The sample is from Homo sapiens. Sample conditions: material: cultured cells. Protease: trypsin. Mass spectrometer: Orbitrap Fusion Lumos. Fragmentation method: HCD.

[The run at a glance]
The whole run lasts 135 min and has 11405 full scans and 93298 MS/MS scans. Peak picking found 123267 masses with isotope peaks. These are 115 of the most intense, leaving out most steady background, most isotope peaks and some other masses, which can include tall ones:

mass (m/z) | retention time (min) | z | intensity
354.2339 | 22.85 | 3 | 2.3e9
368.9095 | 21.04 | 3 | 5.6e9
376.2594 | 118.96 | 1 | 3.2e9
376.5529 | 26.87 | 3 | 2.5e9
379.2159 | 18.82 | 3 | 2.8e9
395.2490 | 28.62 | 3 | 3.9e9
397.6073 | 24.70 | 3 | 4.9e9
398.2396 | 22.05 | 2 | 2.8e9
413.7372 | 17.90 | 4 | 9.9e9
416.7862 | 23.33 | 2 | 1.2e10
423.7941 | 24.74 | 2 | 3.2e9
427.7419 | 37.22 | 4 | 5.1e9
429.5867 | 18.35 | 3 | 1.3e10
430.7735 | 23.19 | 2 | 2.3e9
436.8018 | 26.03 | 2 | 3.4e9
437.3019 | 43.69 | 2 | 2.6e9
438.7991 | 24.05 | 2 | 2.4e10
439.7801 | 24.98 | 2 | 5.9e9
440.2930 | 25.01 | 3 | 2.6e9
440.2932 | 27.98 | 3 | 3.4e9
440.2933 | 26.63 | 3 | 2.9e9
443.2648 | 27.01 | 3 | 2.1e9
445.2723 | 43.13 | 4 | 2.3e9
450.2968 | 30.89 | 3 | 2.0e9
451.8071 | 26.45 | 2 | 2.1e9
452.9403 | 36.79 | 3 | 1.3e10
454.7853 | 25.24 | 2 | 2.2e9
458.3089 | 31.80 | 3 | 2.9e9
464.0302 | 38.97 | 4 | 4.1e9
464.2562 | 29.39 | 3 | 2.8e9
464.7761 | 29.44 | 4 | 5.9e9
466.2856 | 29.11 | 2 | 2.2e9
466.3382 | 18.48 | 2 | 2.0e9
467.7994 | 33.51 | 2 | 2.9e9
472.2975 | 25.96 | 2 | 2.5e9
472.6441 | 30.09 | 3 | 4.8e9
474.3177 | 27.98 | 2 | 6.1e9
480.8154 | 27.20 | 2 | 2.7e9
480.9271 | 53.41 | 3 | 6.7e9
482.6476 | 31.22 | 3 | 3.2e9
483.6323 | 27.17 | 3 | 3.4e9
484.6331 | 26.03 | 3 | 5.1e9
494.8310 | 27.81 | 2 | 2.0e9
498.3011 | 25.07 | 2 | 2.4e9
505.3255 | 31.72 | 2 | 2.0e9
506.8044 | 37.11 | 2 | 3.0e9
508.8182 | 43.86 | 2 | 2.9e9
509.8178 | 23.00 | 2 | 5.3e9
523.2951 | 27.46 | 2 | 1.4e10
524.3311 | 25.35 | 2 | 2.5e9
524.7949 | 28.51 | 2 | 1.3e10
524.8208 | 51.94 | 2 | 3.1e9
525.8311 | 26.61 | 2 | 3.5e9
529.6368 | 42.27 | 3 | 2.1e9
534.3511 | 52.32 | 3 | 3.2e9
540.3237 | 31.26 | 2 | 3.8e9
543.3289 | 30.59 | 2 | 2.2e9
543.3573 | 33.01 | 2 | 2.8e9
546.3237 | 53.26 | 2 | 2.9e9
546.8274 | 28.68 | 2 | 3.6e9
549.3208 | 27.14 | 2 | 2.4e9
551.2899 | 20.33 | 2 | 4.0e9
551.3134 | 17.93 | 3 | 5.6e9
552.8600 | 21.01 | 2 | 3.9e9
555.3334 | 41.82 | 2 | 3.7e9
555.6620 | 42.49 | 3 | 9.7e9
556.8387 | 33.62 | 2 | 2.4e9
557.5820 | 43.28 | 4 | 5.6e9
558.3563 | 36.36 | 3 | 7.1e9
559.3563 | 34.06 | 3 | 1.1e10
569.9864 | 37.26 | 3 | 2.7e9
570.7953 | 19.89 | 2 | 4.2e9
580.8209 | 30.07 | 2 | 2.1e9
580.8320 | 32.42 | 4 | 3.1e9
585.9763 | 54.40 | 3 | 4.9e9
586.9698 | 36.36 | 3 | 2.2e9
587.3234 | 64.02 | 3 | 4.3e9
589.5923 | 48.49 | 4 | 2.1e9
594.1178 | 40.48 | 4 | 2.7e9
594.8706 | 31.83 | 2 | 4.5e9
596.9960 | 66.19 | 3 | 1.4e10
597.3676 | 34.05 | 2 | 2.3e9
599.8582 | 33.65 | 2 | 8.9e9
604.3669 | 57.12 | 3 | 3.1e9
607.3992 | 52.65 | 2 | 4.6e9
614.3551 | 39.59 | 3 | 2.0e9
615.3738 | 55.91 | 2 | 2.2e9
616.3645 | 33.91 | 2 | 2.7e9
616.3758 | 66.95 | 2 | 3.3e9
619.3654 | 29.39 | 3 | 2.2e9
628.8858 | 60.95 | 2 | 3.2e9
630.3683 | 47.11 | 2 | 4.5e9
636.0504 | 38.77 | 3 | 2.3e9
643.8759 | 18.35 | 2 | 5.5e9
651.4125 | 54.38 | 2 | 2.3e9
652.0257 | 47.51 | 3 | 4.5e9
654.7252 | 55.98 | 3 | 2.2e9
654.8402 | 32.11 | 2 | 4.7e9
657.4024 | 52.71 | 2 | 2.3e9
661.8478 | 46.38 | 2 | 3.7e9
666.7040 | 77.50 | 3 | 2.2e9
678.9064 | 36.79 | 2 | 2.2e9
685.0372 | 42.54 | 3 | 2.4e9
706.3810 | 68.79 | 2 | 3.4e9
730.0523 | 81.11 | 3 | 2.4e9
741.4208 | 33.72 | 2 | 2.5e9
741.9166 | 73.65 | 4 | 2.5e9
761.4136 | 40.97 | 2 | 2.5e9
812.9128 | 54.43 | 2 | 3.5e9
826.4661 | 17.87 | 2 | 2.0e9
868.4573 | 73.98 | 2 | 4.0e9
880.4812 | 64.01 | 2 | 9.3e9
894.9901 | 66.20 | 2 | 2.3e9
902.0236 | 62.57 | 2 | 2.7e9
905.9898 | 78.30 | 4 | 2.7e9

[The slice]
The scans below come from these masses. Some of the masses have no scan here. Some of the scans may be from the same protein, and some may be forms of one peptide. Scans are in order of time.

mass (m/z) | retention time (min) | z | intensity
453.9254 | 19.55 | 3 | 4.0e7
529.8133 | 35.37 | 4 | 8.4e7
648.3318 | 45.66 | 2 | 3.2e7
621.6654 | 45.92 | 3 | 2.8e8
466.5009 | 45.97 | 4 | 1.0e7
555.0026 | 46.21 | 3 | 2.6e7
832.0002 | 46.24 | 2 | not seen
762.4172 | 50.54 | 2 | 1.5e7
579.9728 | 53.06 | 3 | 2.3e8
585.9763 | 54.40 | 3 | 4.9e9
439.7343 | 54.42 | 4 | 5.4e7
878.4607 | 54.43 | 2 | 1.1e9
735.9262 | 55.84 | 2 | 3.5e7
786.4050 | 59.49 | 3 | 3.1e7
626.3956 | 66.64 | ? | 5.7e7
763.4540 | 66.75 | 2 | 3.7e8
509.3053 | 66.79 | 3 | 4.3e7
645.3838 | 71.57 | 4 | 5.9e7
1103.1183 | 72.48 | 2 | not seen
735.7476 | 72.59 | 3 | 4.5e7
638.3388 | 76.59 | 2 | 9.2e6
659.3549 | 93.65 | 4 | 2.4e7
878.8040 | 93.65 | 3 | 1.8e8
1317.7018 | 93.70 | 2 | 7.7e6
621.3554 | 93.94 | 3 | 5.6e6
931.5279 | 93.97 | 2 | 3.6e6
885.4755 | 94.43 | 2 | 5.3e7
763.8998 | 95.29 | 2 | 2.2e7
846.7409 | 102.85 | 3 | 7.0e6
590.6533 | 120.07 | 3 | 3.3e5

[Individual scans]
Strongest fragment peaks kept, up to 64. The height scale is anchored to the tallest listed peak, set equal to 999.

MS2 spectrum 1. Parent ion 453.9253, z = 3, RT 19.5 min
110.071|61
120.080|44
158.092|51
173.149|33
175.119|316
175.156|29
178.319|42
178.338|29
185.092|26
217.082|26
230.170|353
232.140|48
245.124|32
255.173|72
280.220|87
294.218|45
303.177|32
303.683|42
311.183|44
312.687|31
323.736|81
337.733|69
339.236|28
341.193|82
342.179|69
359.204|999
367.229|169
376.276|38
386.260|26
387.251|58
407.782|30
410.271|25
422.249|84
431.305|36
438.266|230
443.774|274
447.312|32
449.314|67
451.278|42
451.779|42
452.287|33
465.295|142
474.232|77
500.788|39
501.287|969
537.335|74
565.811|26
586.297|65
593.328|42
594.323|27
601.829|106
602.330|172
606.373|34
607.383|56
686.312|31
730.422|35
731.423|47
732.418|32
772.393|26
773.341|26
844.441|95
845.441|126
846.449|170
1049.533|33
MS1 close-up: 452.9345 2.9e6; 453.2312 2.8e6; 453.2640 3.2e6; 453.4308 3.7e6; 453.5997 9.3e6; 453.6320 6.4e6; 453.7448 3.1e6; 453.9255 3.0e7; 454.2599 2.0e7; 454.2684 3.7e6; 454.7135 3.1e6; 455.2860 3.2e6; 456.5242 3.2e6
Peak assignments: 175.119 = y1 +R, 359.204 = y3 +PS, 474.232 = y4 +D, 686.312 = y6 +PD, 773.341 = y7 +S, 294.218 = b1^2 +[TMT6plex]-K[TMT6plex], 337.733 = b2^2 +S, 386.260 = b3^2 +P, 443.774 = b4^2 +D, 501.287 = b5^2 +D, 593.328 = b7^2 +PS, 158.092 = y1-NH3, 245.124 = y2-NH3, 341.193 = y3-H2O, 342.179 = y3-NH3, 185.092 = internal-SP, 230.170 = tag ion
Peptide call: [TMT6plex]-K[TMT6plex]SPDDPSR
Estimated confidence: almost certain, 99%

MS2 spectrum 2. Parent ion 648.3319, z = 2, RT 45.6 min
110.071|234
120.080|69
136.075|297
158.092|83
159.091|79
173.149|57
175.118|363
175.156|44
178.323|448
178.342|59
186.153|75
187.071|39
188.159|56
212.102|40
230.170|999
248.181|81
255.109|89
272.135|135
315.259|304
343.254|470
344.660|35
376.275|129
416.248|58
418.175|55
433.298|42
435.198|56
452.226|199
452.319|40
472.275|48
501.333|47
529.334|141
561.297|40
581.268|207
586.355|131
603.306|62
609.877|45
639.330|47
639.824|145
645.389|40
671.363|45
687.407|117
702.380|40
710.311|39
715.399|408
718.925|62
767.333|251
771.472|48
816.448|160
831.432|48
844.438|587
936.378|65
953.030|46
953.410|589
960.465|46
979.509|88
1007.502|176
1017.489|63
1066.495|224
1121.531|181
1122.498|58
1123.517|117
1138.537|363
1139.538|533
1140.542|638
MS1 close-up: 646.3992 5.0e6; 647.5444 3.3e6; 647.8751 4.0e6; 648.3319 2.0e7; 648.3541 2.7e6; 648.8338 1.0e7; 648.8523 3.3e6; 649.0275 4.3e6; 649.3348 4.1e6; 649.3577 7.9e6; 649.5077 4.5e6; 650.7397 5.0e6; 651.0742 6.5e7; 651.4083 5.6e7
Peak assignments: 175.118 = y1 +R, 452.226 = y3 +YN, 581.268 = y4 +E, 710.311 = y5 +E, 767.333 = y6 +G, 953.410 = y7 +W, 343.254 = b1 +[TMT6plex]-L, 529.334 = b2 +W, 586.355 = b3 +G, 715.399 = b4 +E, 844.438 = b5 +E, 1007.502 = b6 +Y, 158.092 = y1-NH3, 272.135 = y2-NH3, 435.198 = y3-NH3, 936.378 = y7-NH3, 315.259 = a1, 501.333 = a2, 687.407 = a4, 816.448 = a5, 979.509 = a6, 639.330 = p-H2O^2, 639.824 = p-NH3^2, 187.071 = internal-GE, 136.075 = Y immonium, 159.091 = W immonium, 230.170 = tag ion
Peptide call: [TMT6plex]-LWGEEYNR
Estimated confidence: almost certain, 99%
Looks chimeric with: [TMT6plex]-GNAMVEEGHFAAEDVK[TMT6plex]AK[TMT6plex] [z=4] - 376.275 = y1, 472.275 = b3, 702.380 = b5, 960.465 = b7, 1017.489 = b8

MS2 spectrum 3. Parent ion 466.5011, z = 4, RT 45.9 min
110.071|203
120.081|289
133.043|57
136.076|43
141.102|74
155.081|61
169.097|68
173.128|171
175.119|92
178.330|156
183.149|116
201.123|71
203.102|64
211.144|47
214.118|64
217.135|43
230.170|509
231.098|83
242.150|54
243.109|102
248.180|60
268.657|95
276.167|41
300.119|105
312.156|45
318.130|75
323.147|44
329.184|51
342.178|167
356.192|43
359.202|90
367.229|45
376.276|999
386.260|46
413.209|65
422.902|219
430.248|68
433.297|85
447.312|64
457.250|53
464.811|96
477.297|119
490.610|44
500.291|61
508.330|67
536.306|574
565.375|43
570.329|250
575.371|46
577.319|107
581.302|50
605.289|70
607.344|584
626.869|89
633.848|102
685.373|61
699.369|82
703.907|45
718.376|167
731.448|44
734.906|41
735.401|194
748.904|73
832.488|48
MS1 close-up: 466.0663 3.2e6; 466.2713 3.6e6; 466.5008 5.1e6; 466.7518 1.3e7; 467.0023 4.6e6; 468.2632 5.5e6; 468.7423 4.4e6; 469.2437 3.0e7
Peak assignments: 376.276 = y1 +K[TMT6plex], 536.306 = y2 +C[Carbamidomethyl], 268.657 = y2^2, 607.344 = y3 +A, 735.401 = y4 +Q, 214.118 = b2 +VN, 342.178 = b3 +Q, 718.376 = y4-NH3, 581.302 = b6-H2O, 300.119 = internal-TES-H2O, 318.130 = internal-TES, 329.184 = internal-SLQ, 356.192 = internal-NQI, 133.043 = C(cam) immonium, 230.170 = tag ion
Peptide call: VNQIGSVTESLQAC[Carbamidomethyl]K[TMT6plex]
Estimated confidence: about even, 60%
Other candidates: VNQIGSVTESIQAC[Carbamidomethyl]K[TMT6plex], less likely, 30%
Mass alone cannot separate the I and L versions.

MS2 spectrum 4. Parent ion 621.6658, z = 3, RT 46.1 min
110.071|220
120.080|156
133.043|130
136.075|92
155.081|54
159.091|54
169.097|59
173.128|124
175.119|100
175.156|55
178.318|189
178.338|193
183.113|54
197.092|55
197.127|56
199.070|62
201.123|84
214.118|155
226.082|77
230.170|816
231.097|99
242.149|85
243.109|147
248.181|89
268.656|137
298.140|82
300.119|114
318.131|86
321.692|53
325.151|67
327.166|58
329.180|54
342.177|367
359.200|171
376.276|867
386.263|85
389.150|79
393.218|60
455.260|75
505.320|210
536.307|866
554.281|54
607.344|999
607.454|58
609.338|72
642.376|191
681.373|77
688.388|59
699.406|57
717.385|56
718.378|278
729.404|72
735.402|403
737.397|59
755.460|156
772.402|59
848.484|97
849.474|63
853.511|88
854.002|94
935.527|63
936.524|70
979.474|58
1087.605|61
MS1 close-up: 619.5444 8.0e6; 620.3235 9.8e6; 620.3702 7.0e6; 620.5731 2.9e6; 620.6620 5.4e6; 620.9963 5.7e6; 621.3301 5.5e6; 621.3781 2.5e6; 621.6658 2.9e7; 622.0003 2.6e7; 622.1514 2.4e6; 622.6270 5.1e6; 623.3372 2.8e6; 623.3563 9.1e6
Peak assignments: 376.276 = y1 +K[TMT6plex], 536.307 = y2 +C[Carbamidomethyl], 268.656 = y2^2, 607.344 = y3 +A, 735.402 = y4 +Q, 848.484 = y5 +L, 214.118 = b2 +VN, 342.177 = b3 +Q, 455.260 = b4 +I, 718.378 = y4-NH3, 197.092 = b2-NH3, 325.151 = b3-NH3, 173.128 = internal-VT-CO, 183.113 = internal-VT-H2O, 201.123 = internal-VT, 231.097 = internal-TE, 242.149 = internal-QI, 243.109 = internal-NQ, 300.119 = internal-TES-H2O, 318.131 = internal-TES, 329.180 = internal-SLQ, 133.043 = C(cam) immonium, 230.170 = tag ion
Peptide call: VNQIGSVTESLQAC[Carbamidomethyl]K[TMT6plex]
Estimated confidence: more likely than not, 65%
Other candidates: VNQIGSVTESIQAC[Carbamidomethyl]K[TMT6plex], less likely, 35%
Mass alone cannot separate the I and L versions.

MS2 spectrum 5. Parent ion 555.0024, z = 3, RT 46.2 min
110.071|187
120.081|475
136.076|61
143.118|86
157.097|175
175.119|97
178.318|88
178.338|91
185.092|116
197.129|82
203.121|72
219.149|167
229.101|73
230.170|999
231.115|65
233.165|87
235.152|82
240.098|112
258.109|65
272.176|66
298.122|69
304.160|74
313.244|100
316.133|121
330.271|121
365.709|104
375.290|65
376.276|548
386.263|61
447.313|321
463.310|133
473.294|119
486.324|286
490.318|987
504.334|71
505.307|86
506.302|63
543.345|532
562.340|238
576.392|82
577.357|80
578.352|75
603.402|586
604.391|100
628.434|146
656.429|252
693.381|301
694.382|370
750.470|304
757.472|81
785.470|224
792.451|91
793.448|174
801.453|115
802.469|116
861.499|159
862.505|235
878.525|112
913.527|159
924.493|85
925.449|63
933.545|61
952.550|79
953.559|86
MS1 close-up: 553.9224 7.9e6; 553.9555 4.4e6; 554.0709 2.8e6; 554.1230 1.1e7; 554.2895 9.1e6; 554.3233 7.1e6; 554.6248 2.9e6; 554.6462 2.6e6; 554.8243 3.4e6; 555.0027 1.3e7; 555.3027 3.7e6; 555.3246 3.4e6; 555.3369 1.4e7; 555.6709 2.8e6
Peak assignments: 376.276 = y1 +K[TMT6plex], 490.318 = y2 +N, 603.402 = y3 +I, 750.470 = y4 +F, 878.525 = y5 +Q, 486.324 = b2 +K[TMT6plex]Q, 543.345 = b3 +G, 272.176 = b3^2, 656.429 = b4 +L, 785.470 = b5 +E, 913.527 = b6 +Q, 473.294 = y2-NH3, 861.499 = y5-NH3, 235.152 = b2-NH3^2, 330.271 = a1, 628.434 = a4, 757.472 = a5, 240.098 = internal-EQ-H2O, 258.109 = internal-EQ, 120.081 = F immonium, 230.170 = tag ion
Peptide call: K[TMT6plex]QGLEQFINK[TMT6plex]
Estimated confidence: almost certain, 98%

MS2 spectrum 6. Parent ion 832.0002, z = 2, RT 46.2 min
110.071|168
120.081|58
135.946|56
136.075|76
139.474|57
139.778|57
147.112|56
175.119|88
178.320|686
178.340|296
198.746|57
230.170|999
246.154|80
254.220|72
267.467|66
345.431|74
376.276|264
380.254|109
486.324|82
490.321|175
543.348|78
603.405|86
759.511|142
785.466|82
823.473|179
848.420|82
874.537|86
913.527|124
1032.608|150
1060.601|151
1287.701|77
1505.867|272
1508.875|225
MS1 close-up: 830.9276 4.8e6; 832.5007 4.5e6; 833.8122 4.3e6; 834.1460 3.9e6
Same neutral mass as scan 5, at another charge and at about the same time. Recurring here: scan 5's b2, b3, b5, b6, y1, y2 and y3.
Peak assignments: 376.276 = y1 +K[TMT6plex], 490.321 = y2 +N, 603.405 = y3 +I, 486.324 = b2 +K[TMT6plex]Q, 543.348 = b3 +G, 785.466 = b5 +LE, 913.527 = b6 +Q, 1060.601 = b7 +F, 1287.701 = b9 +IN, 1032.608 = a7, 823.473 = p-NH3^2, 120.081 = F immonium, 230.170 = tag ion
Peptide call: K[TMT6plex]QGLEQFINK[TMT6plex]
Estimated confidence: highly likely, 85%
Other candidates: [TMT6plex]-KQGLEQFINK[TMT6plex], less likely, 10%
The site of the modification is ambiguous.

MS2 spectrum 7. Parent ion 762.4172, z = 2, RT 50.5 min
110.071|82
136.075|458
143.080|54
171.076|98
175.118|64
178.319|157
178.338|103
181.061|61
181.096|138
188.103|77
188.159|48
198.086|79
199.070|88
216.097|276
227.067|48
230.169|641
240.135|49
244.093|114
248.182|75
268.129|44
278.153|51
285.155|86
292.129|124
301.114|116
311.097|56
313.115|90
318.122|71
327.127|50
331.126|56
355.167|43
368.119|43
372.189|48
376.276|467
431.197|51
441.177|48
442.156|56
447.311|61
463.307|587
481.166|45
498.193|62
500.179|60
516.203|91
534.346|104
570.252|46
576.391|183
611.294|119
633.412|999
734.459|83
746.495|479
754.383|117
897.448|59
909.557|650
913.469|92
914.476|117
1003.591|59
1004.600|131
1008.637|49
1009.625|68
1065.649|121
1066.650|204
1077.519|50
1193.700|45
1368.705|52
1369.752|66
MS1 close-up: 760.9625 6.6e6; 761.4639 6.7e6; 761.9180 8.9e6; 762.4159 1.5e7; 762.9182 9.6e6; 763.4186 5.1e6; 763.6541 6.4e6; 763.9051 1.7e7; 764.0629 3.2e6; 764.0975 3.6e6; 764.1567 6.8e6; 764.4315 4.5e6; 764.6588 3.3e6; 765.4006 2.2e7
Peak assignments: 376.276 = y1 +K[TMT6plex], 463.307 = y2 +S, 576.391 = y3 +L, 633.412 = y4 +G, 746.495 = y5 +L, 909.557 = y6 +Y, 1008.637 = y7 +V, 1065.649 = y8 +G, 1193.700 = y9 +Q, 216.097 = b2 +NT, 331.126 = b3 +D, 516.203 = b5 +QG, 198.086 = b2-H2O, 199.070 = b2-NH3, 313.115 = b3-H2O, 441.177 = b4-H2O, 442.156 = b4-NH3, 498.193 = b5-H2O, 188.103 = a2, 244.093 = internal-DQ, 285.155 = internal-QGV, 301.114 = internal-DQG, 136.075 = Y immonium, 230.169 = tag ion
Peptide call: NTDQGVYLGLSK[TMT6plex]
Estimated confidence: almost certain, 99%

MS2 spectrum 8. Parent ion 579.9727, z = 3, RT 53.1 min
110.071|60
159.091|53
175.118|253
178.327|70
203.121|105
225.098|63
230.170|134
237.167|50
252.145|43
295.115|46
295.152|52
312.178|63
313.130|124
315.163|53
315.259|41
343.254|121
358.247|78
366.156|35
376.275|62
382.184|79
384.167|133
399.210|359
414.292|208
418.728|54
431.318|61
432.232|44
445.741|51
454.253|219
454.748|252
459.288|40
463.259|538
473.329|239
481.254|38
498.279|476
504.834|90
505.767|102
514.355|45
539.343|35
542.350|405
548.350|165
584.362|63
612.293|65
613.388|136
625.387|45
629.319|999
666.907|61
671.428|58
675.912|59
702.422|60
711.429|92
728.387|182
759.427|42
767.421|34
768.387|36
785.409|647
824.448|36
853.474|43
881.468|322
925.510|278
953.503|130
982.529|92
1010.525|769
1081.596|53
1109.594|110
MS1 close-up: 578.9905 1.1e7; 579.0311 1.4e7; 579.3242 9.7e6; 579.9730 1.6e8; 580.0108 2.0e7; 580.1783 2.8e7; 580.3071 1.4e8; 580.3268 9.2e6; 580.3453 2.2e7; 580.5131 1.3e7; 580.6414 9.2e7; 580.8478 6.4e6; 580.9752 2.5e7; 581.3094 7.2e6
Peak assignments: 175.118 = y1 +R, 312.178 = y2 +H, 399.210 = y3 +S, 498.279 = y4 +V, 629.319 = y5 +M, 315.163 = y5^2, 728.387 = y6 +V, 785.409 = y7 +G, 343.254 = b1 +[TMT6plex]-L, 414.292 = b2 +A, 542.350 = b3 +Q, 613.388 = b4 +A, 767.421 = b6 +N[Ammonia-loss]G, 953.503 = b7 +W, 1010.525 = b8 +G, 1109.594 = b9 +V, 295.152 = y2-NH3, 382.184 = y3-NH3, 481.254 = y4-NH3, 612.293 = y5-NH3, 768.387 = y7-NH3, 315.259 = a1, 514.355 = a3, 925.510 = a7, 982.529 = a8, 1081.596 = a9, 225.098 = internal-SH, 110.071 = H immonium, 159.091 = W immonium, 230.170 = tag ion
Peptide call: [TMT6plex]-LAQAN[Ammonia-loss]GWGVMVSHR
Estimated confidence: more likely than not, 75%
Other candidates: none of these, less likely, 25%

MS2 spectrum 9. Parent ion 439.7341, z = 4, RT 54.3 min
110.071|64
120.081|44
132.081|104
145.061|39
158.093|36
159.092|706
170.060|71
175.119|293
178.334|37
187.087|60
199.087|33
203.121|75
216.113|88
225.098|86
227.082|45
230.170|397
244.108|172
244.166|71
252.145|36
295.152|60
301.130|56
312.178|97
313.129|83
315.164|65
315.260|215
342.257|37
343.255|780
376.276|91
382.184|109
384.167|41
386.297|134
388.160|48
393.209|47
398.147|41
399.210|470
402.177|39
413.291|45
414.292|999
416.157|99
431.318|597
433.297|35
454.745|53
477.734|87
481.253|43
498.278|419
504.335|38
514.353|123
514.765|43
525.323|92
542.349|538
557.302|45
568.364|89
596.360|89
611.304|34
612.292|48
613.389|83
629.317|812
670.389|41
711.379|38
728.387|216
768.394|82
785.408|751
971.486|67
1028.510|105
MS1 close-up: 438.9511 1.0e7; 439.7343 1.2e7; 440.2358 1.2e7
Peak assignments: 175.119 = y1 +R, 312.178 = y2 +H, 399.210 = y3 +S, 498.278 = y4 +V, 629.317 = y5 +M, 315.164 = y5^2, 728.387 = y6 +V, 785.408 = y7 +G, 393.209 = y7^2, 971.486 = y8 +W, 1028.510 = y9 +G, 343.255 = b1 +[TMT6plex]-L, 414.292 = b2 +A, 542.349 = b3 +Q, 613.389 = b4 +A, 158.093 = y1-NH3, 295.152 = y2-NH3, 382.184 = y3-NH3, 481.253 = y4-NH3, 611.304 = y5-H2O, 612.292 = y5-NH3, 477.734 = y8-NH3^2, 525.323 = b3-NH3, 596.360 = b4-NH3, 315.260 = a1, 386.297 = a2, 514.353 = a3, 216.113 = internal-GW-CO, 225.098 = internal-SH, 244.108 = internal-GW, 301.130 = internal-GWG, 416.157 = internal-N[Deamidated]GWG, 110.071 = H immonium, 159.092 = W immonium, 230.170 = tag ion
Peptide call: [TMT6plex]-LAQAN[Deamidated]GWGVMVSHR
Estimated confidence: highly likely, 90%

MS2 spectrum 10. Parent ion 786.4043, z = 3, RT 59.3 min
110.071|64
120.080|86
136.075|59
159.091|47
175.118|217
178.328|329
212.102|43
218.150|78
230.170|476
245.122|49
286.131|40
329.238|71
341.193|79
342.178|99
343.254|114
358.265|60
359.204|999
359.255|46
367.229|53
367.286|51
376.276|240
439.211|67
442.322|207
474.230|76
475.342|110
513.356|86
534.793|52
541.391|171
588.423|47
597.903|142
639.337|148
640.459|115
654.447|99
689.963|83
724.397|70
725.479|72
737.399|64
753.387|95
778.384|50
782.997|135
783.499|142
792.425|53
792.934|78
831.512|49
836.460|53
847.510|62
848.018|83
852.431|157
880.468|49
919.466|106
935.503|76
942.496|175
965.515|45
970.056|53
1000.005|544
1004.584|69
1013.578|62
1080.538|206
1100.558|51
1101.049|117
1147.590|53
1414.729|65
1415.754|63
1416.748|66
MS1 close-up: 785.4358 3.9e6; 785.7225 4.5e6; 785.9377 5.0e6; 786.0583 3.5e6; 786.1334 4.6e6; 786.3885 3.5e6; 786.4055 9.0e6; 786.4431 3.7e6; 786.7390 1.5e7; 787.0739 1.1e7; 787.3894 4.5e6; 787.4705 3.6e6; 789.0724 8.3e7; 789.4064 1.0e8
Compared with scan 1, this peptide measures about 997.44 Da heavier. Shared peaks include scan 1's y1, y3 and y4. Shifted by that mass, divided by the ion's charge: scan 1's b1^2 to 792.934 (b9^2 here), b2^2 to 836.460 (b10^2 here), b4^2 to 942.496 (b12^2 here), b5^2 to 1000.005 (b13^2 here).
Peak assignments: 175.118 = y1 +R, 359.204 = y3 +PS, 474.230 = y4 +D, 639.337 = y9^2, 753.387 = y11^2 +LD, 737.399 = b4, 852.431 = b5 +D, 965.515 = b6 +L, 1080.538 = b7 +D, 792.934 = b9^2 +FK[TMT6plex], 836.460 = b10^2 +S, 942.496 = b12^2 +PD, 1000.005 = b13^2 +D, 245.122 = y2-NH3, 341.193 = y3-H2O, 342.178 = y3-NH3, 286.131 = y5-H2O^2, 120.080 = F immonium, 136.075 = Y immonium, 230.170 = tag ion
Peptide call: [TMT6plex]-SGK[Lactyl]YDLDFK[TMT6plex]SPDDPSR
Estimated confidence: about even, 55%
Other candidates: none of these, about even, 45%

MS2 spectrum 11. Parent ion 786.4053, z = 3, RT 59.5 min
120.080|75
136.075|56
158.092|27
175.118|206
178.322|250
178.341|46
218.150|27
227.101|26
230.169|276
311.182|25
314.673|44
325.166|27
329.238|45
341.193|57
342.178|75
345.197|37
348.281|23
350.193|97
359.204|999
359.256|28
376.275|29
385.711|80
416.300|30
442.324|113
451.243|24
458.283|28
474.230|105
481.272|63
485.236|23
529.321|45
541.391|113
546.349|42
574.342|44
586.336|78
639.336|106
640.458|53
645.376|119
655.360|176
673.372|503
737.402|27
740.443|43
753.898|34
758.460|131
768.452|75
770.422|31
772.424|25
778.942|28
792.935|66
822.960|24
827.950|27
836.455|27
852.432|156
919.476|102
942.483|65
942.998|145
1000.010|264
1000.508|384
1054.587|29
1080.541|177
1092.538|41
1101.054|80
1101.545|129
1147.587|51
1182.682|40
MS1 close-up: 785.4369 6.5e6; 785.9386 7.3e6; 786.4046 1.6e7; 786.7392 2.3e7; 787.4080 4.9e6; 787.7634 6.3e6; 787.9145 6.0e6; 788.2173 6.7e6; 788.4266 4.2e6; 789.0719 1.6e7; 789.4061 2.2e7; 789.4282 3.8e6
Compared with scan 1, this peptide measures about 997.44 Da heavier. The peaks in common include that scan's y1, y3 and y4. Shifted by that mass, divided by the ion's charge: scan 1's b1^2 to 792.935 (b9^2 here), b2^2 to 836.455 (b10^2 here), b4^2 to 942.483 (b12^2 here), b5^2 to 1000.010 (b13^2 here).
Peak assignments: 175.118 = y1 +R, 359.204 = y3 +PS, 474.230 = y4 +D, 639.336 = y9^2, 574.342 = b3 +[TMT6plex]-SGK[Lactyl], 737.402 = b4 +Y, 852.432 = b5 +D, 1080.541 = b7 +LD, 792.935 = b9^2 +FK[TMT6plex], 836.455 = b10^2 +S, 942.483 = b12^2 +PD, 1000.010 = b13^2 +D, 158.092 = y1-NH3, 341.193 = y3-H2O, 342.178 = y3-NH3, 827.950 = b10-NH3^2, 546.349 = a3, 120.080 = F immonium, 136.075 = Y immonium, 230.169 = tag ion, 1000.508 = b13^2+i
Peptide call: [TMT6plex]-SGK[Lactyl]YDLDFK[TMT6plex]SPDDPSR
Estimated confidence: more likely than not, 65%
Other candidates: none of these, less likely, 35%

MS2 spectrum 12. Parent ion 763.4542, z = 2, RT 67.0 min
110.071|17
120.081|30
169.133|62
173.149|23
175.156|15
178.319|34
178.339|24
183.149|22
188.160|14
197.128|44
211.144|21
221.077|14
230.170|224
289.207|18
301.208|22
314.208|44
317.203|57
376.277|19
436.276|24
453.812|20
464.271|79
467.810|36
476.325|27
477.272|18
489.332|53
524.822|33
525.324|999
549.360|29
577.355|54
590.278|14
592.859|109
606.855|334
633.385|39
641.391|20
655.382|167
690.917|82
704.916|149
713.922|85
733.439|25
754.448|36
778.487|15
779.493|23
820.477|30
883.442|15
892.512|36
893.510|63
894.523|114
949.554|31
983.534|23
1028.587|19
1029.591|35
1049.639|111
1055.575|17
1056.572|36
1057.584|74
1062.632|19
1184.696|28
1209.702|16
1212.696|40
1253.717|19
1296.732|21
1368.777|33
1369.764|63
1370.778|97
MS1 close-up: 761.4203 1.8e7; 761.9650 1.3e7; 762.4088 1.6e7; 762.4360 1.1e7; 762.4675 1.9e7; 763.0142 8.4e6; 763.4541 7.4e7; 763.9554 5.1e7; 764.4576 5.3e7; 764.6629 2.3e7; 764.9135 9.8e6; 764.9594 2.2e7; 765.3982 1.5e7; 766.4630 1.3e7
Peak assignments: 314.208 = y3 +PVV, 477.272 = y4 +Y, 949.554 = y6 +K[TMT6plex]D, 1062.632 = y7 +I, 1209.702 = y8 +F, 317.203 = b1 +[TMT6plex]-S, 464.271 = b2 +F, 577.355 = b3 +I, 467.810 = b4^2 +K[TMT6plex], 1049.639 = b5 +D, 525.324 = b5^2, 1212.696 = b6 +Y, 606.855 = b6^2, 655.382 = b7^2 +P, 704.916 = b8^2 +V, 289.207 = a1, 436.276 = a2, 549.360 = a3, 754.448 = p-H2O^2, 169.133 = internal-PV-CO, 197.128 = internal-PV, 120.081 = F immonium, 230.170 = tag ion
Peptide call: [TMT6plex]-SFIK[TMT6plex]DYPVV
Estimated confidence: almost certain, 99%

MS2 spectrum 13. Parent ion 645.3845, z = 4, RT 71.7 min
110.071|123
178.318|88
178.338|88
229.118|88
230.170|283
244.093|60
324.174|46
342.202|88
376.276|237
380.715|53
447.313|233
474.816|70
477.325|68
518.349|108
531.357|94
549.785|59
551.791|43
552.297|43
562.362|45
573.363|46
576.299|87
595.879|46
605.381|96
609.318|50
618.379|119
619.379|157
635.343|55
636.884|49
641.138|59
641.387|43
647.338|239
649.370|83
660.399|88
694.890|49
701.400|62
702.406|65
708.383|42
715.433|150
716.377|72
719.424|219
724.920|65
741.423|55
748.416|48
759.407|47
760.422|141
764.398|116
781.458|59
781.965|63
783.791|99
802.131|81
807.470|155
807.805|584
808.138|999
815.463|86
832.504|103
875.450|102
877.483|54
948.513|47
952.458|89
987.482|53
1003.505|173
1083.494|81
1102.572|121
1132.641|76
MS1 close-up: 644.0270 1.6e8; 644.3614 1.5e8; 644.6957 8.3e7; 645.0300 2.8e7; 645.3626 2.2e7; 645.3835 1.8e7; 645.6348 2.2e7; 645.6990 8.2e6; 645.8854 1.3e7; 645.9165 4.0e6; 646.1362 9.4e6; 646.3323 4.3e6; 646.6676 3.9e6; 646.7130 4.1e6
Peak assignments: 376.276 = y1 +K[TMT6plex], 447.313 = y2 +A, 474.816 = y5^2 +GSK[TMT6plex], 531.357 = y6^2 +L, 595.879 = y7^2 +E, 660.399 = y8^2 +E, 724.920 = y9^2 +E, 781.458 = y10^2 +I, 748.416 = b4, 694.890 = b9^2, 759.407 = b10^2 +E, 230.170 = tag ion, 781.965 = y10^2+i
Peptide call: [TMT6plex]-YNQLLRIEEELGSK[TMT6plex]AK[TMT6plex]
Estimated confidence: almost certain, 99%

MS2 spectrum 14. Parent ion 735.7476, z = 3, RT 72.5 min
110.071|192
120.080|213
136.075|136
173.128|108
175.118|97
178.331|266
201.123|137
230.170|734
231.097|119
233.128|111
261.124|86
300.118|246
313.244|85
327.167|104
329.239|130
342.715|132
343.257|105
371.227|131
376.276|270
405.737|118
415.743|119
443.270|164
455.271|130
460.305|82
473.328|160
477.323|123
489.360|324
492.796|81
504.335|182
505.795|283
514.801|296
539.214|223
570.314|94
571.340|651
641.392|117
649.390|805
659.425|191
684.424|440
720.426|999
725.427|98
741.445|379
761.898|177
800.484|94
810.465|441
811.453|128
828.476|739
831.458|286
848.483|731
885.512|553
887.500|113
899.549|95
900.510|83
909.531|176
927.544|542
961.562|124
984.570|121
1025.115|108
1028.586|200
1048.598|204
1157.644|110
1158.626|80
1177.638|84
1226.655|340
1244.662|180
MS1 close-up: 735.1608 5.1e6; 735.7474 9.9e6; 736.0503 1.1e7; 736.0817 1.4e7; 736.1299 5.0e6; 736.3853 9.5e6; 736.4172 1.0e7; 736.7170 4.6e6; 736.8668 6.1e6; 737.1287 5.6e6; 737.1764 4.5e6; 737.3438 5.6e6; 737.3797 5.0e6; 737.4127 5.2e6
Peak assignments: 489.360 = y2 +K[TMT6plex]L, 649.390 = y3 +C[Carbamidomethyl], 720.426 = y4 +A, 848.483 = y5 +Q, 961.562 = y6 +L, 1048.598 = y7 +S, 1177.638 = y8 +E, 329.239 = b1 +[TMT6plex]-V, 571.340 = b3 +NQ, 684.424 = b4 +I, 741.445 = b5 +G, 828.476 = b6 +S, 927.544 = b7 +V, 1028.586 = b8 +T, 1157.644 = b9 +E, 1244.662 = b10 +S, 831.458 = y5-NH3, 810.465 = b6-H2O, 811.453 = b6-NH3, 909.531 = b7-H2O, 1226.655 = b10-H2O, 800.484 = a6, 899.549 = a7, 173.128 = internal-VT-CO, 201.123 = internal-VT, 231.097 = internal-TE, 230.170 = tag ion
Peptide call: [TMT6plex]-VNQIGSVTESLQAC[Carbamidomethyl]K[TMT6plex]L
Estimated confidence: more likely than not, 65%
Other candidates: [TMT6plex]-VNQIGSVTESIQAC[Carbamidomethyl]K[TMT6plex]L, less likely, 35%
Mass alone cannot separate the I and L versions.

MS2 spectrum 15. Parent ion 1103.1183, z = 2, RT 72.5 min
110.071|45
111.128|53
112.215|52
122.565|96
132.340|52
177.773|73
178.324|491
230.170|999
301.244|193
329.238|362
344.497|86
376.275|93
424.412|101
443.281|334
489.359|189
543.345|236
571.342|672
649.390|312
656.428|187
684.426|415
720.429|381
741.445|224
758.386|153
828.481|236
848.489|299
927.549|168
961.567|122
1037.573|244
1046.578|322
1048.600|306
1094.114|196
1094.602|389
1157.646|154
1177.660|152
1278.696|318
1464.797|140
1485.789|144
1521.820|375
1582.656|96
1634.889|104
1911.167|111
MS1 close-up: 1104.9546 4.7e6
Peak assignments: 489.359 = y2 +K[TMT6plex]L, 649.390 = y3 +C[Carbamidomethyl], 720.429 = y4 +A, 848.489 = y5 +Q, 961.567 = y6 +L, 1048.600 = y7 +S, 1177.660 = y8 +E, 1278.696 = y9 +T, 1464.797 = y11 +SV, 1521.820 = y12 +G, 1634.889 = y13 +I, 329.238 = b1 +[TMT6plex]-V, 443.281 = b2 +N, 571.342 = b3 +Q, 684.426 = b4 +I, 741.445 = b5 +G, 828.481 = b6 +S, 927.549 = b7 +V, 1157.646 = b9 +TE, 1037.573 = b15^2, 301.244 = a1, 543.345 = a3, 656.428 = a4, 1094.114 = p-H2O^2, 1094.602 = p-NH3^2, 230.170 = tag ion
Peptide call: [TMT6plex]-VNQIGSVTESLQAC[Carbamidomethyl]K[TMT6plex]L
Estimated confidence: more likely than not, 65%
Other candidates: [TMT6plex]-VNQIGSVTESIQAC[Carbamidomethyl]K[TMT6plex]L, less likely, 35%
Mass alone cannot separate the I and L versions.

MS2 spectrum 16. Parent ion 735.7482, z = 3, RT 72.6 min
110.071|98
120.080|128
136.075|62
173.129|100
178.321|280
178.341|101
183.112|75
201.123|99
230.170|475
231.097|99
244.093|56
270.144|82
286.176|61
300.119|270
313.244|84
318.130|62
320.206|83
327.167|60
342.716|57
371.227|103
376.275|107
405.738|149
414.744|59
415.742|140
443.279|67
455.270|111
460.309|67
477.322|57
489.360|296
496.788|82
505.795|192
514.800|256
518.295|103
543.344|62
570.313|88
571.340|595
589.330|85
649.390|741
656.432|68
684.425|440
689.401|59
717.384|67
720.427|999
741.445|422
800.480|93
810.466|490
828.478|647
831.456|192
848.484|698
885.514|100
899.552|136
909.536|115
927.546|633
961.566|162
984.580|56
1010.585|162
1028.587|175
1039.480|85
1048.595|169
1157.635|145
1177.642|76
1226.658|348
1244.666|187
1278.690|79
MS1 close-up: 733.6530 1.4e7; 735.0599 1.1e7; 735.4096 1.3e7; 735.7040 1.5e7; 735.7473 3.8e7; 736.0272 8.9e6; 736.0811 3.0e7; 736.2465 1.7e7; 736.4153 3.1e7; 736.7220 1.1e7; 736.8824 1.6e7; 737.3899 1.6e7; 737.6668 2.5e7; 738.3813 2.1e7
Peak assignments: 489.360 = y2 +K[TMT6plex]L, 649.390 = y3 +C[Carbamidomethyl], 720.427 = y4 +A, 848.484 = y5 +Q, 961.566 = y6 +L, 1048.595 = y7 +S, 1177.642 = y8 +E, 589.330 = y8^2, 1278.690 = y9 +T, 443.279 = b2 +[TMT6plex]-VN, 571.340 = b3 +Q, 684.425 = b4 +I, 741.445 = b5 +G, 828.478 = b6 +S, 927.546 = b7 +V, 1028.587 = b8 +T, 1157.635 = b9 +E, 1244.666 = b10 +S, 831.456 = y5-NH3, 810.466 = b6-H2O, 909.536 = b7-H2O, 1010.585 = b8-H2O, 1226.658 = b10-H2O, 543.344 = a3, 656.432 = a4, 800.480 = a6, 899.552 = a7, 173.129 = internal-VT-CO, 183.112 = internal-VT-H2O, 201.123 = internal-VT, 231.097 = internal-TE, 300.119 = internal-TES-H2O, 318.130 = internal-TES, 518.295 = internal-C[Carbamidomethyl]K[TMT6plex], 230.170 = tag ion
Peptide call: [TMT6plex]-VNQIGSVTESLQAC[Carbamidomethyl]K[TMT6plex]L
Estimated confidence: more likely than not, 65%
Other candidates: [TMT6plex]-VNQIGSVTESIQAC[Carbamidomethyl]K[TMT6plex]L, less likely, 35%
Mass alone cannot separate the I and L versions.

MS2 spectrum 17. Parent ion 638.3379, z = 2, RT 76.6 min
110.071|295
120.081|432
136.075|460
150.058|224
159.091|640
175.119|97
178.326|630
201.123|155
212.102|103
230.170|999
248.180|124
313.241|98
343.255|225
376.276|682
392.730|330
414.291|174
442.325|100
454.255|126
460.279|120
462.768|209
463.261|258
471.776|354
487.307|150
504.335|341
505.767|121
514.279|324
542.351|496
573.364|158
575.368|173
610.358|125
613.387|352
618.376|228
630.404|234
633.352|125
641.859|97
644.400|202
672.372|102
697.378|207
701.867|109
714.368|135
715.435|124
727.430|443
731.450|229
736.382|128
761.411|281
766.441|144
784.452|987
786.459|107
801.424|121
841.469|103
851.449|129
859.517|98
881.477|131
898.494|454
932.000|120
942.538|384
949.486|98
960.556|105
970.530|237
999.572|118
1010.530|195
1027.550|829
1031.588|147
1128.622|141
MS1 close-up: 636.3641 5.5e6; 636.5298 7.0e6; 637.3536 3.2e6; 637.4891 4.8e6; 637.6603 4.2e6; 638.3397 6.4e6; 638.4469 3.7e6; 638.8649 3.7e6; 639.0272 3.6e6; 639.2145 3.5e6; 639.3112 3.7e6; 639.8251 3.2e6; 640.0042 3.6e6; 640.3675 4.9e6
Relative to scan 9, this peptide measures about 480.25 Da lighter. Recurring here: scan 9's b1, b2, b3 and b4.
Peak assignments: 150.058 = y1 +M, 343.255 = b1 +[TMT6plex]-L, 414.291 = b2 +A, 542.351 = b3 +Q, 613.387 = b4 +A, 727.430 = b5 +N, 784.452 = b6 +G, 970.530 = b7 +W, 1027.550 = b8 +G, 766.441 = b6-H2O, 1010.530 = b8-NH3, 942.538 = a7, 159.091 = W immonium, 230.170 = tag ion
Peptide call: [TMT6plex]-LAQANGWGVM
Estimated confidence: almost certain, 99%

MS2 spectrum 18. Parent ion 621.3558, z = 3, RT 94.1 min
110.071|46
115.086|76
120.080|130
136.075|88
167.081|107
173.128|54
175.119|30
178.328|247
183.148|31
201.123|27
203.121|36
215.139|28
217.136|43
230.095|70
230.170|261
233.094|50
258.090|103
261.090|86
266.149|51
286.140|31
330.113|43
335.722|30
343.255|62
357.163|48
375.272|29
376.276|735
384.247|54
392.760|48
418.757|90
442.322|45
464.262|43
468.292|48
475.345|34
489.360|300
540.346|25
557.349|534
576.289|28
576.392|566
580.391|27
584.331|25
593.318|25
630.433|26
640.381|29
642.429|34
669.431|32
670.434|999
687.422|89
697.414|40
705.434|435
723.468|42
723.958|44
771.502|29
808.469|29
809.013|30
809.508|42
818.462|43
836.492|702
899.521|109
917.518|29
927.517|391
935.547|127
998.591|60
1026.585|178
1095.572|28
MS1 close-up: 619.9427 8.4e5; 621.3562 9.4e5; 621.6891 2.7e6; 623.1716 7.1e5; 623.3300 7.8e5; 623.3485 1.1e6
Peak assignments: 376.276 = y1 +K[TMT6plex], 489.360 = y2 +L, 576.392 = y3 +S, 705.434 = y4 +E, 935.547 = y6 +VM, 1095.572 = y7 +C[Carbamidomethyl], 343.255 = b1 +[TMT6plex]-L, 442.322 = b2 +V, 557.349 = b3 +D, 670.434 = b4 +L, 927.517 = b6 +PC[Carbamidomethyl], 1026.585 = b7 +V, 687.422 = y4-H2O, 818.462 = y5-H2O, 899.521 = a6, 998.591 = a7, 173.128 = internal-SL-CO, 201.123 = internal-SL, 230.095 = internal-PC[Carbamidomethyl]-CO, 233.094 = internal-ME-CO, 258.090 = internal-PC[Carbamidomethyl], 261.090 = internal-ME, 230.170 = tag ion
Peptide call: [TMT6plex]-LVDLPC[Carbamidomethyl]VMESLK[TMT6plex]
Estimated confidence: almost certain, 99%

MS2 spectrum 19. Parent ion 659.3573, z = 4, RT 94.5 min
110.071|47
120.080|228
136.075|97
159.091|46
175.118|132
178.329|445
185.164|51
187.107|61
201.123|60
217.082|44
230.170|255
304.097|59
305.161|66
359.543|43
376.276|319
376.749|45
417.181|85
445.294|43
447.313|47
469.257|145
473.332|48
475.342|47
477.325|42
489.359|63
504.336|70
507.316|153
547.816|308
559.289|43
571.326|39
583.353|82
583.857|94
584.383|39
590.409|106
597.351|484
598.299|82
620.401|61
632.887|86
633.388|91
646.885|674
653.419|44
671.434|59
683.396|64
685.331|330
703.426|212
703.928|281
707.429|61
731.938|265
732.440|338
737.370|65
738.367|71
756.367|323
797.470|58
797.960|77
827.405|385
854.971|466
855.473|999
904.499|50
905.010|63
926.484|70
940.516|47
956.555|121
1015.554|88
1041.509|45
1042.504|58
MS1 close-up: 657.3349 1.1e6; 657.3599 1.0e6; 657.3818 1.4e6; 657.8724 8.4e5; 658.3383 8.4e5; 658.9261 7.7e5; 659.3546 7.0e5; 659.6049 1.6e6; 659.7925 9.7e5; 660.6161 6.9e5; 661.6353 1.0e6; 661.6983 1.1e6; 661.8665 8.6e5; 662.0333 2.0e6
Peak assignments: 175.118 = y1 +R, 469.257 = y3 +FF, 598.299 = y4 +E, 685.331 = y5 +S, 756.367 = y6 +A, 827.405 = y7 +A, 926.484 = y8 +V, 1041.509 = y9 +D, 737.370 = b5, 547.816 = b6^2 +K[TMT6plex], 597.351 = b7^2 +V, 646.885 = b8^2 +V, 703.426 = b9^2 +I, 731.938 = b10^2 +G, 854.971 = b12^2 +MD, 904.499 = b13^2 +V, 305.161 = y2-NH3, 940.516 = y15-H2O^2, 217.082 = internal-TD, 304.097 = internal-GMD, 417.181 = internal-IGMD, 671.434 = internal-DK[TMT6plex]VV, 120.080 = F immonium, 136.075 = Y immonium, 230.170 = tag ion, 703.928 = b9^2+i, 732.440 = b10^2+i, 1042.504 = y9+i
Peptide call: [TMT6plex]-AGYTDK[TMT6plex]VVIGMDVAASEFFR
Estimated confidence: almost certain, 99%

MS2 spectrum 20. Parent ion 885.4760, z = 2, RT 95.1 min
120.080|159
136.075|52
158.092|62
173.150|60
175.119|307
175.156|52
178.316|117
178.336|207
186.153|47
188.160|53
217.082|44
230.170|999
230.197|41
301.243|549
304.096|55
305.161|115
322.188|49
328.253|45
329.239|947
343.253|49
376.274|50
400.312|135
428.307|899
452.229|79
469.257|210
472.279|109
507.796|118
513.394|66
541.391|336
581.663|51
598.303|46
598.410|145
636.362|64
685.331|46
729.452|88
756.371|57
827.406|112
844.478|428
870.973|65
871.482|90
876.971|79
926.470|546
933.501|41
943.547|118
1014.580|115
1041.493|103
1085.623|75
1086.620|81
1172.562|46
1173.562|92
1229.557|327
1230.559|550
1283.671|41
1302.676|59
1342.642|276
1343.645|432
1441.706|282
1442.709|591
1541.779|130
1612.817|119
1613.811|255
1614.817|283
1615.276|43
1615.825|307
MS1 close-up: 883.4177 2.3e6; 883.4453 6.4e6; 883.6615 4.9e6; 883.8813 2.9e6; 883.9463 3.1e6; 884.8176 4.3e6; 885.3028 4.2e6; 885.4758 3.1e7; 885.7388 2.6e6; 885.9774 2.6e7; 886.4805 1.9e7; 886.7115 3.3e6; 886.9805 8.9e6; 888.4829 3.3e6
Against scan 19, this peptide measures about 864.46 Da lighter. Recurring here: that scan's y1, y3, y4, y5, y6, y7, y8 and y9.
Peak assignments: 175.119 = y1 +R, 322.188 = y2 +F, 469.257 = y3 +F, 598.303 = y4 +E, 685.331 = y5 +S, 756.371 = y6 +A, 827.406 = y7 +A, 926.470 = y8 +V, 1041.493 = y9 +D, 1229.557 = y11 +GM, 1342.642 = y12 +I, 1441.706 = y13 +V, 329.239 = b1 +[TMT6plex]-V, 428.307 = b2 +V, 541.391 = b3 +I, 598.410 = b4 +G, 729.452 = b5 +M, 844.478 = b6 +D, 943.547 = b7 +V, 1014.580 = b8 +A, 1085.623 = b9 +A, 158.092 = y1-NH3, 305.161 = y2-NH3, 452.229 = y3-NH3, 1283.671 = b11-H2O, 301.243 = a1, 400.312 = a2, 513.394 = a3, 876.971 = p-NH3^2, 217.082 = internal-SE, 304.096 = internal-GMD, 120.080 = F immonium, 230.170 = tag ion, 1086.620 = b9+i, 1343.645 = y12+i
Peptide call: [TMT6plex]-VVIGMDVAASEFFR
Estimated confidence: almost certain, 99%

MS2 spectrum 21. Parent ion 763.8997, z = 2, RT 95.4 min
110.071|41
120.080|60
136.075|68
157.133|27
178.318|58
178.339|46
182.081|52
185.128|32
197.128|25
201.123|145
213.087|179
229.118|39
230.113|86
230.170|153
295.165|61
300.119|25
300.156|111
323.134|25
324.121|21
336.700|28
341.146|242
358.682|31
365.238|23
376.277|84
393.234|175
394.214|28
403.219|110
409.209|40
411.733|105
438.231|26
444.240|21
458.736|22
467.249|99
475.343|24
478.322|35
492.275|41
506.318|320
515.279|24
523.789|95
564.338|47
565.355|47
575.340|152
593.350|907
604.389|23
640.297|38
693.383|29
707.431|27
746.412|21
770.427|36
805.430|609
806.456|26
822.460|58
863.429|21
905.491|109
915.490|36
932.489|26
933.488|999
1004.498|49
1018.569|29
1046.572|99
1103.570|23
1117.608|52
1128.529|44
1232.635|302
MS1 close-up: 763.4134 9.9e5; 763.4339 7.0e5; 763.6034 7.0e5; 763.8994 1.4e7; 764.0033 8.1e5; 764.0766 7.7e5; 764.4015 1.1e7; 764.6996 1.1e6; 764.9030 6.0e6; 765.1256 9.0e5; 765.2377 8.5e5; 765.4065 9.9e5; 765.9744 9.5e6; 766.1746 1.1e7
Peak assignments: 182.081 = y1 +Y, 295.165 = y2 +L, 393.234 = b1 +[TMT6plex]-Y, 506.318 = b2 +I, 593.350 = b3 +S, 805.430 = b5 +PD, 933.488 = b6 +Q, 1046.572 = b7 +L, 1117.608 = b8 +A, 1232.635 = b9 +D, 575.340 = b3-H2O, 365.238 = a1, 478.322 = a2, 565.355 = a3, 905.491 = a6, 157.133 = internal-LA-CO, 185.128 = internal-LA, 201.123 = internal-IS, 213.087 = internal-PD, 229.118 = internal-DL, 300.119 = internal-SPD, 300.156 = internal-LAD, 341.146 = internal-PDQ, 640.297 = internal-PDQLAD, 136.075 = Y immonium, 230.170 = tag ion
Peptide call: [TMT6plex]-YISPDQLADLY
Estimated confidence: almost certain, 99%

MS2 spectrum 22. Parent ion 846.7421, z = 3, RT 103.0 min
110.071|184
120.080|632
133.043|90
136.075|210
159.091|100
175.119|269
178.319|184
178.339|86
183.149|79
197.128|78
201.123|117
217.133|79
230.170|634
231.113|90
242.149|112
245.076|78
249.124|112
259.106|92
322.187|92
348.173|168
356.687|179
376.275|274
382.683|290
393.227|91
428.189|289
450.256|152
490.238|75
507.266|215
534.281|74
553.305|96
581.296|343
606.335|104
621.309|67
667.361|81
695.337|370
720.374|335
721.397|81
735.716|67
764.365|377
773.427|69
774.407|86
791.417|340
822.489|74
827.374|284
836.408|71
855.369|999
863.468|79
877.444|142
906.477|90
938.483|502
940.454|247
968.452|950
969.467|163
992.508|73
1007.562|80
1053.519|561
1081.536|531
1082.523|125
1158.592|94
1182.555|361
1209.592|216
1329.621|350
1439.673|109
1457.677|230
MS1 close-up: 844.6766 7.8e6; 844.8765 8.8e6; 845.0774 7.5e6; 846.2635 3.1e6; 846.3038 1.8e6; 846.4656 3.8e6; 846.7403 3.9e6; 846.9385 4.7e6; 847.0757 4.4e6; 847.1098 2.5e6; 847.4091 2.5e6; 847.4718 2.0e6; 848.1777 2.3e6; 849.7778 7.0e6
Peak assignments: 175.119 = y1 +R, 322.187 = y2 +F, 507.266 = y4 +NA, 606.335 = y5 +V, 720.374 = y6 +N, 791.417 = y7 +A, 938.483 = y8 +F, 1053.519 = y9 +D, 1182.555 = y10 +E, 1329.621 = y11 +F, 1457.677 = y12 +Q, 450.256 = b2 +[TMT6plex]-YG, 581.296 = b3 +M, 695.337 = b4 +N, 855.369 = b5 +C[Carbamidomethyl], 968.452 = b6 +L, 1081.536 = b7 +I, 1209.592 = b8 +Q, 490.238 = y4-NH3, 1439.673 = y12-H2O, 553.305 = a3, 827.374 = a5, 940.454 = a6, 242.149 = internal-IQ, 245.076 = internal-ED, 120.080 = F immonium, 133.043 = C(cam) immonium, 136.075 = Y immonium, 230.170 = tag ion
Peptide call: [TMT6plex]-YGMNC[Carbamidomethyl]LIQFEDFANVNAFR
Estimated confidence: almost certain, 99%

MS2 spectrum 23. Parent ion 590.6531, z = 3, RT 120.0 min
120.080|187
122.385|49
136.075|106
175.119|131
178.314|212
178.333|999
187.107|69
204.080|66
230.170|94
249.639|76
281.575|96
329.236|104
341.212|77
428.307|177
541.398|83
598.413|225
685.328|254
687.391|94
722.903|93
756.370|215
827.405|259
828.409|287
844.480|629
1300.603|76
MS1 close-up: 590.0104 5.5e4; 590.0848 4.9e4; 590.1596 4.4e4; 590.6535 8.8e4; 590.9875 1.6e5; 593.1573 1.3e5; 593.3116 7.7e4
Same neutral mass as scan 20, in a different charge state, but 25 min later. Shared peaks include that scan's b2, b3, b4, b6, y1, y5, y6 and y7.
Peak assignments: 175.119 = y1 +R, 685.328 = y5, 756.370 = y6 +A, 827.405 = y7 +A, 329.236 = b1 +[TMT6plex]-V, 428.307 = b2 +V, 541.398 = b3 +I, 598.413 = b4 +G, 844.480 = b6 +MD, 120.080 = F immonium, 230.170 = tag ion
Peptide call: [TMT6plex]-VVIGMDVAASEFFR
Estimated confidence: almost certain, 99%

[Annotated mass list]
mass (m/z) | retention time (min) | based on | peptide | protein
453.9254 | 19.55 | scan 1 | [TMT6plex]-K[TMT6plex]SPDDPSR | ENO1
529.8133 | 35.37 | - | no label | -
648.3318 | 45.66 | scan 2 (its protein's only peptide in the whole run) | [TMT6plex]-LWGEEYNR | EEF2K (rests on one peptide)
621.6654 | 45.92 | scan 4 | VNQIGSVTESLQAC[Carbamidomethyl]K[TMT6plex] (I or L uncertain) | ENO1 (or a close relative)
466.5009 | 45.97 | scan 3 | VNQIGSVTESLQAC[Carbamidomethyl]K[TMT6plex] (I or L uncertain) | ENO1 (or a close relative)
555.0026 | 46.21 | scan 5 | K[TMT6plex]QGLEQFINK[TMT6plex] | SNX3
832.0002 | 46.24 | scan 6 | K[TMT6plex]QGLEQFINK[TMT6plex] (site uncertain) | SNX3
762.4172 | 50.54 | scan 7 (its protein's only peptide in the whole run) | NTDQGVYLGLSK[TMT6plex] | STX5 (rests on one peptide)
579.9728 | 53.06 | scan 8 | [TMT6plex]-LAQAN[Ammonia-loss]GWGVMVSHR (uncertain) | ENO1, if the peptide is right
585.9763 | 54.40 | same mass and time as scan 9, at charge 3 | [TMT6plex]-LAQAN[Deamidated]GWGVMVSHR | ENO1
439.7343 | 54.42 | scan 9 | [TMT6plex]-LAQAN[Deamidated]GWGVMVSHR | ENO1
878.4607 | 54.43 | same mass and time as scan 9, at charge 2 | [TMT6plex]-LAQAN[Deamidated]GWGVMVSHR | ENO1
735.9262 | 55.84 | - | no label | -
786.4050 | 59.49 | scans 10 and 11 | [TMT6plex]-SGK[Lactyl]YDLDFK[TMT6plex]SPDDPSR (uncertain) | ENO1, if the peptide is right
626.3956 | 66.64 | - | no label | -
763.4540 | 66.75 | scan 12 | [TMT6plex]-SFIK[TMT6plex]DYPVV | ENO1
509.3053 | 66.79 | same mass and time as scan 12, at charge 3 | [TMT6plex]-SFIK[TMT6plex]DYPVV | ENO1
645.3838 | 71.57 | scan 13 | [TMT6plex]-YNQLLRIEEELGSK[TMT6plex]AK[TMT6plex] | ENO1
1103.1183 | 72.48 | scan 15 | [TMT6plex]-VNQIGSVTESLQAC[Carbamidomethyl]K[TMT6plex]L (I or L uncertain) | ENO1 (or a close relative)
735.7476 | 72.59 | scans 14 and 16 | [TMT6plex]-VNQIGSVTESLQAC[Carbamidomethyl]K[TMT6plex]L (I or L uncertain) | ENO1 (or a close relative)
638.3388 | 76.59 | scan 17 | [TMT6plex]-LAQANGWGVM | ENO1
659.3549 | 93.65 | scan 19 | [TMT6plex]-AGYTDK[TMT6plex]VVIGMDVAASEFFR | ENO1
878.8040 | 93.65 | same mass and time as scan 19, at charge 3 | [TMT6plex]-AGYTDK[TMT6plex]VVIGMDVAASEFFR | ENO1
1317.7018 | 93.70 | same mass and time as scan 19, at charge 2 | [TMT6plex]-AGYTDK[TMT6plex]VVIGMDVAASEFFR | ENO1
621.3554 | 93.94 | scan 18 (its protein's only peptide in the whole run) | [TMT6plex]-LVDLPC[Carbamidomethyl]VMESLK[TMT6plex] | TAF7 (rests on one peptide)
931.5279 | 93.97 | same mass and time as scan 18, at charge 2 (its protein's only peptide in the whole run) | [TMT6plex]-LVDLPC[Carbamidomethyl]VMESLK[TMT6plex] | TAF7 (rests on one peptide)
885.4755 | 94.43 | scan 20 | [TMT6plex]-VVIGMDVAASEFFR | ENO1
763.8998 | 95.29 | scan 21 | [TMT6plex]-YISPDQLADLY | ENO1
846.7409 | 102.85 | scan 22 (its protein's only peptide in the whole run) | [TMT6plex]-YGMNC[Carbamidomethyl]LIQFEDFANVNAFR | ME1 (rests on one peptide)
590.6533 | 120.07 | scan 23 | [TMT6plex]-VVIGMDVAASEFFR | ENO1

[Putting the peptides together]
- Scans 1, 3, 4, 9, 12, 13, 14, 15, 16, 17, 19, 20, 21 and 23: 10 peptides of Alpha-enolase (ENO1, P06733). These scans cover residues 234-253, 262-280, 282-290, 344-372 and 407-422 of its 434 residues. 2 of the peptides could also come from a close relative. Scans 8, 10 and 11 may belong here too.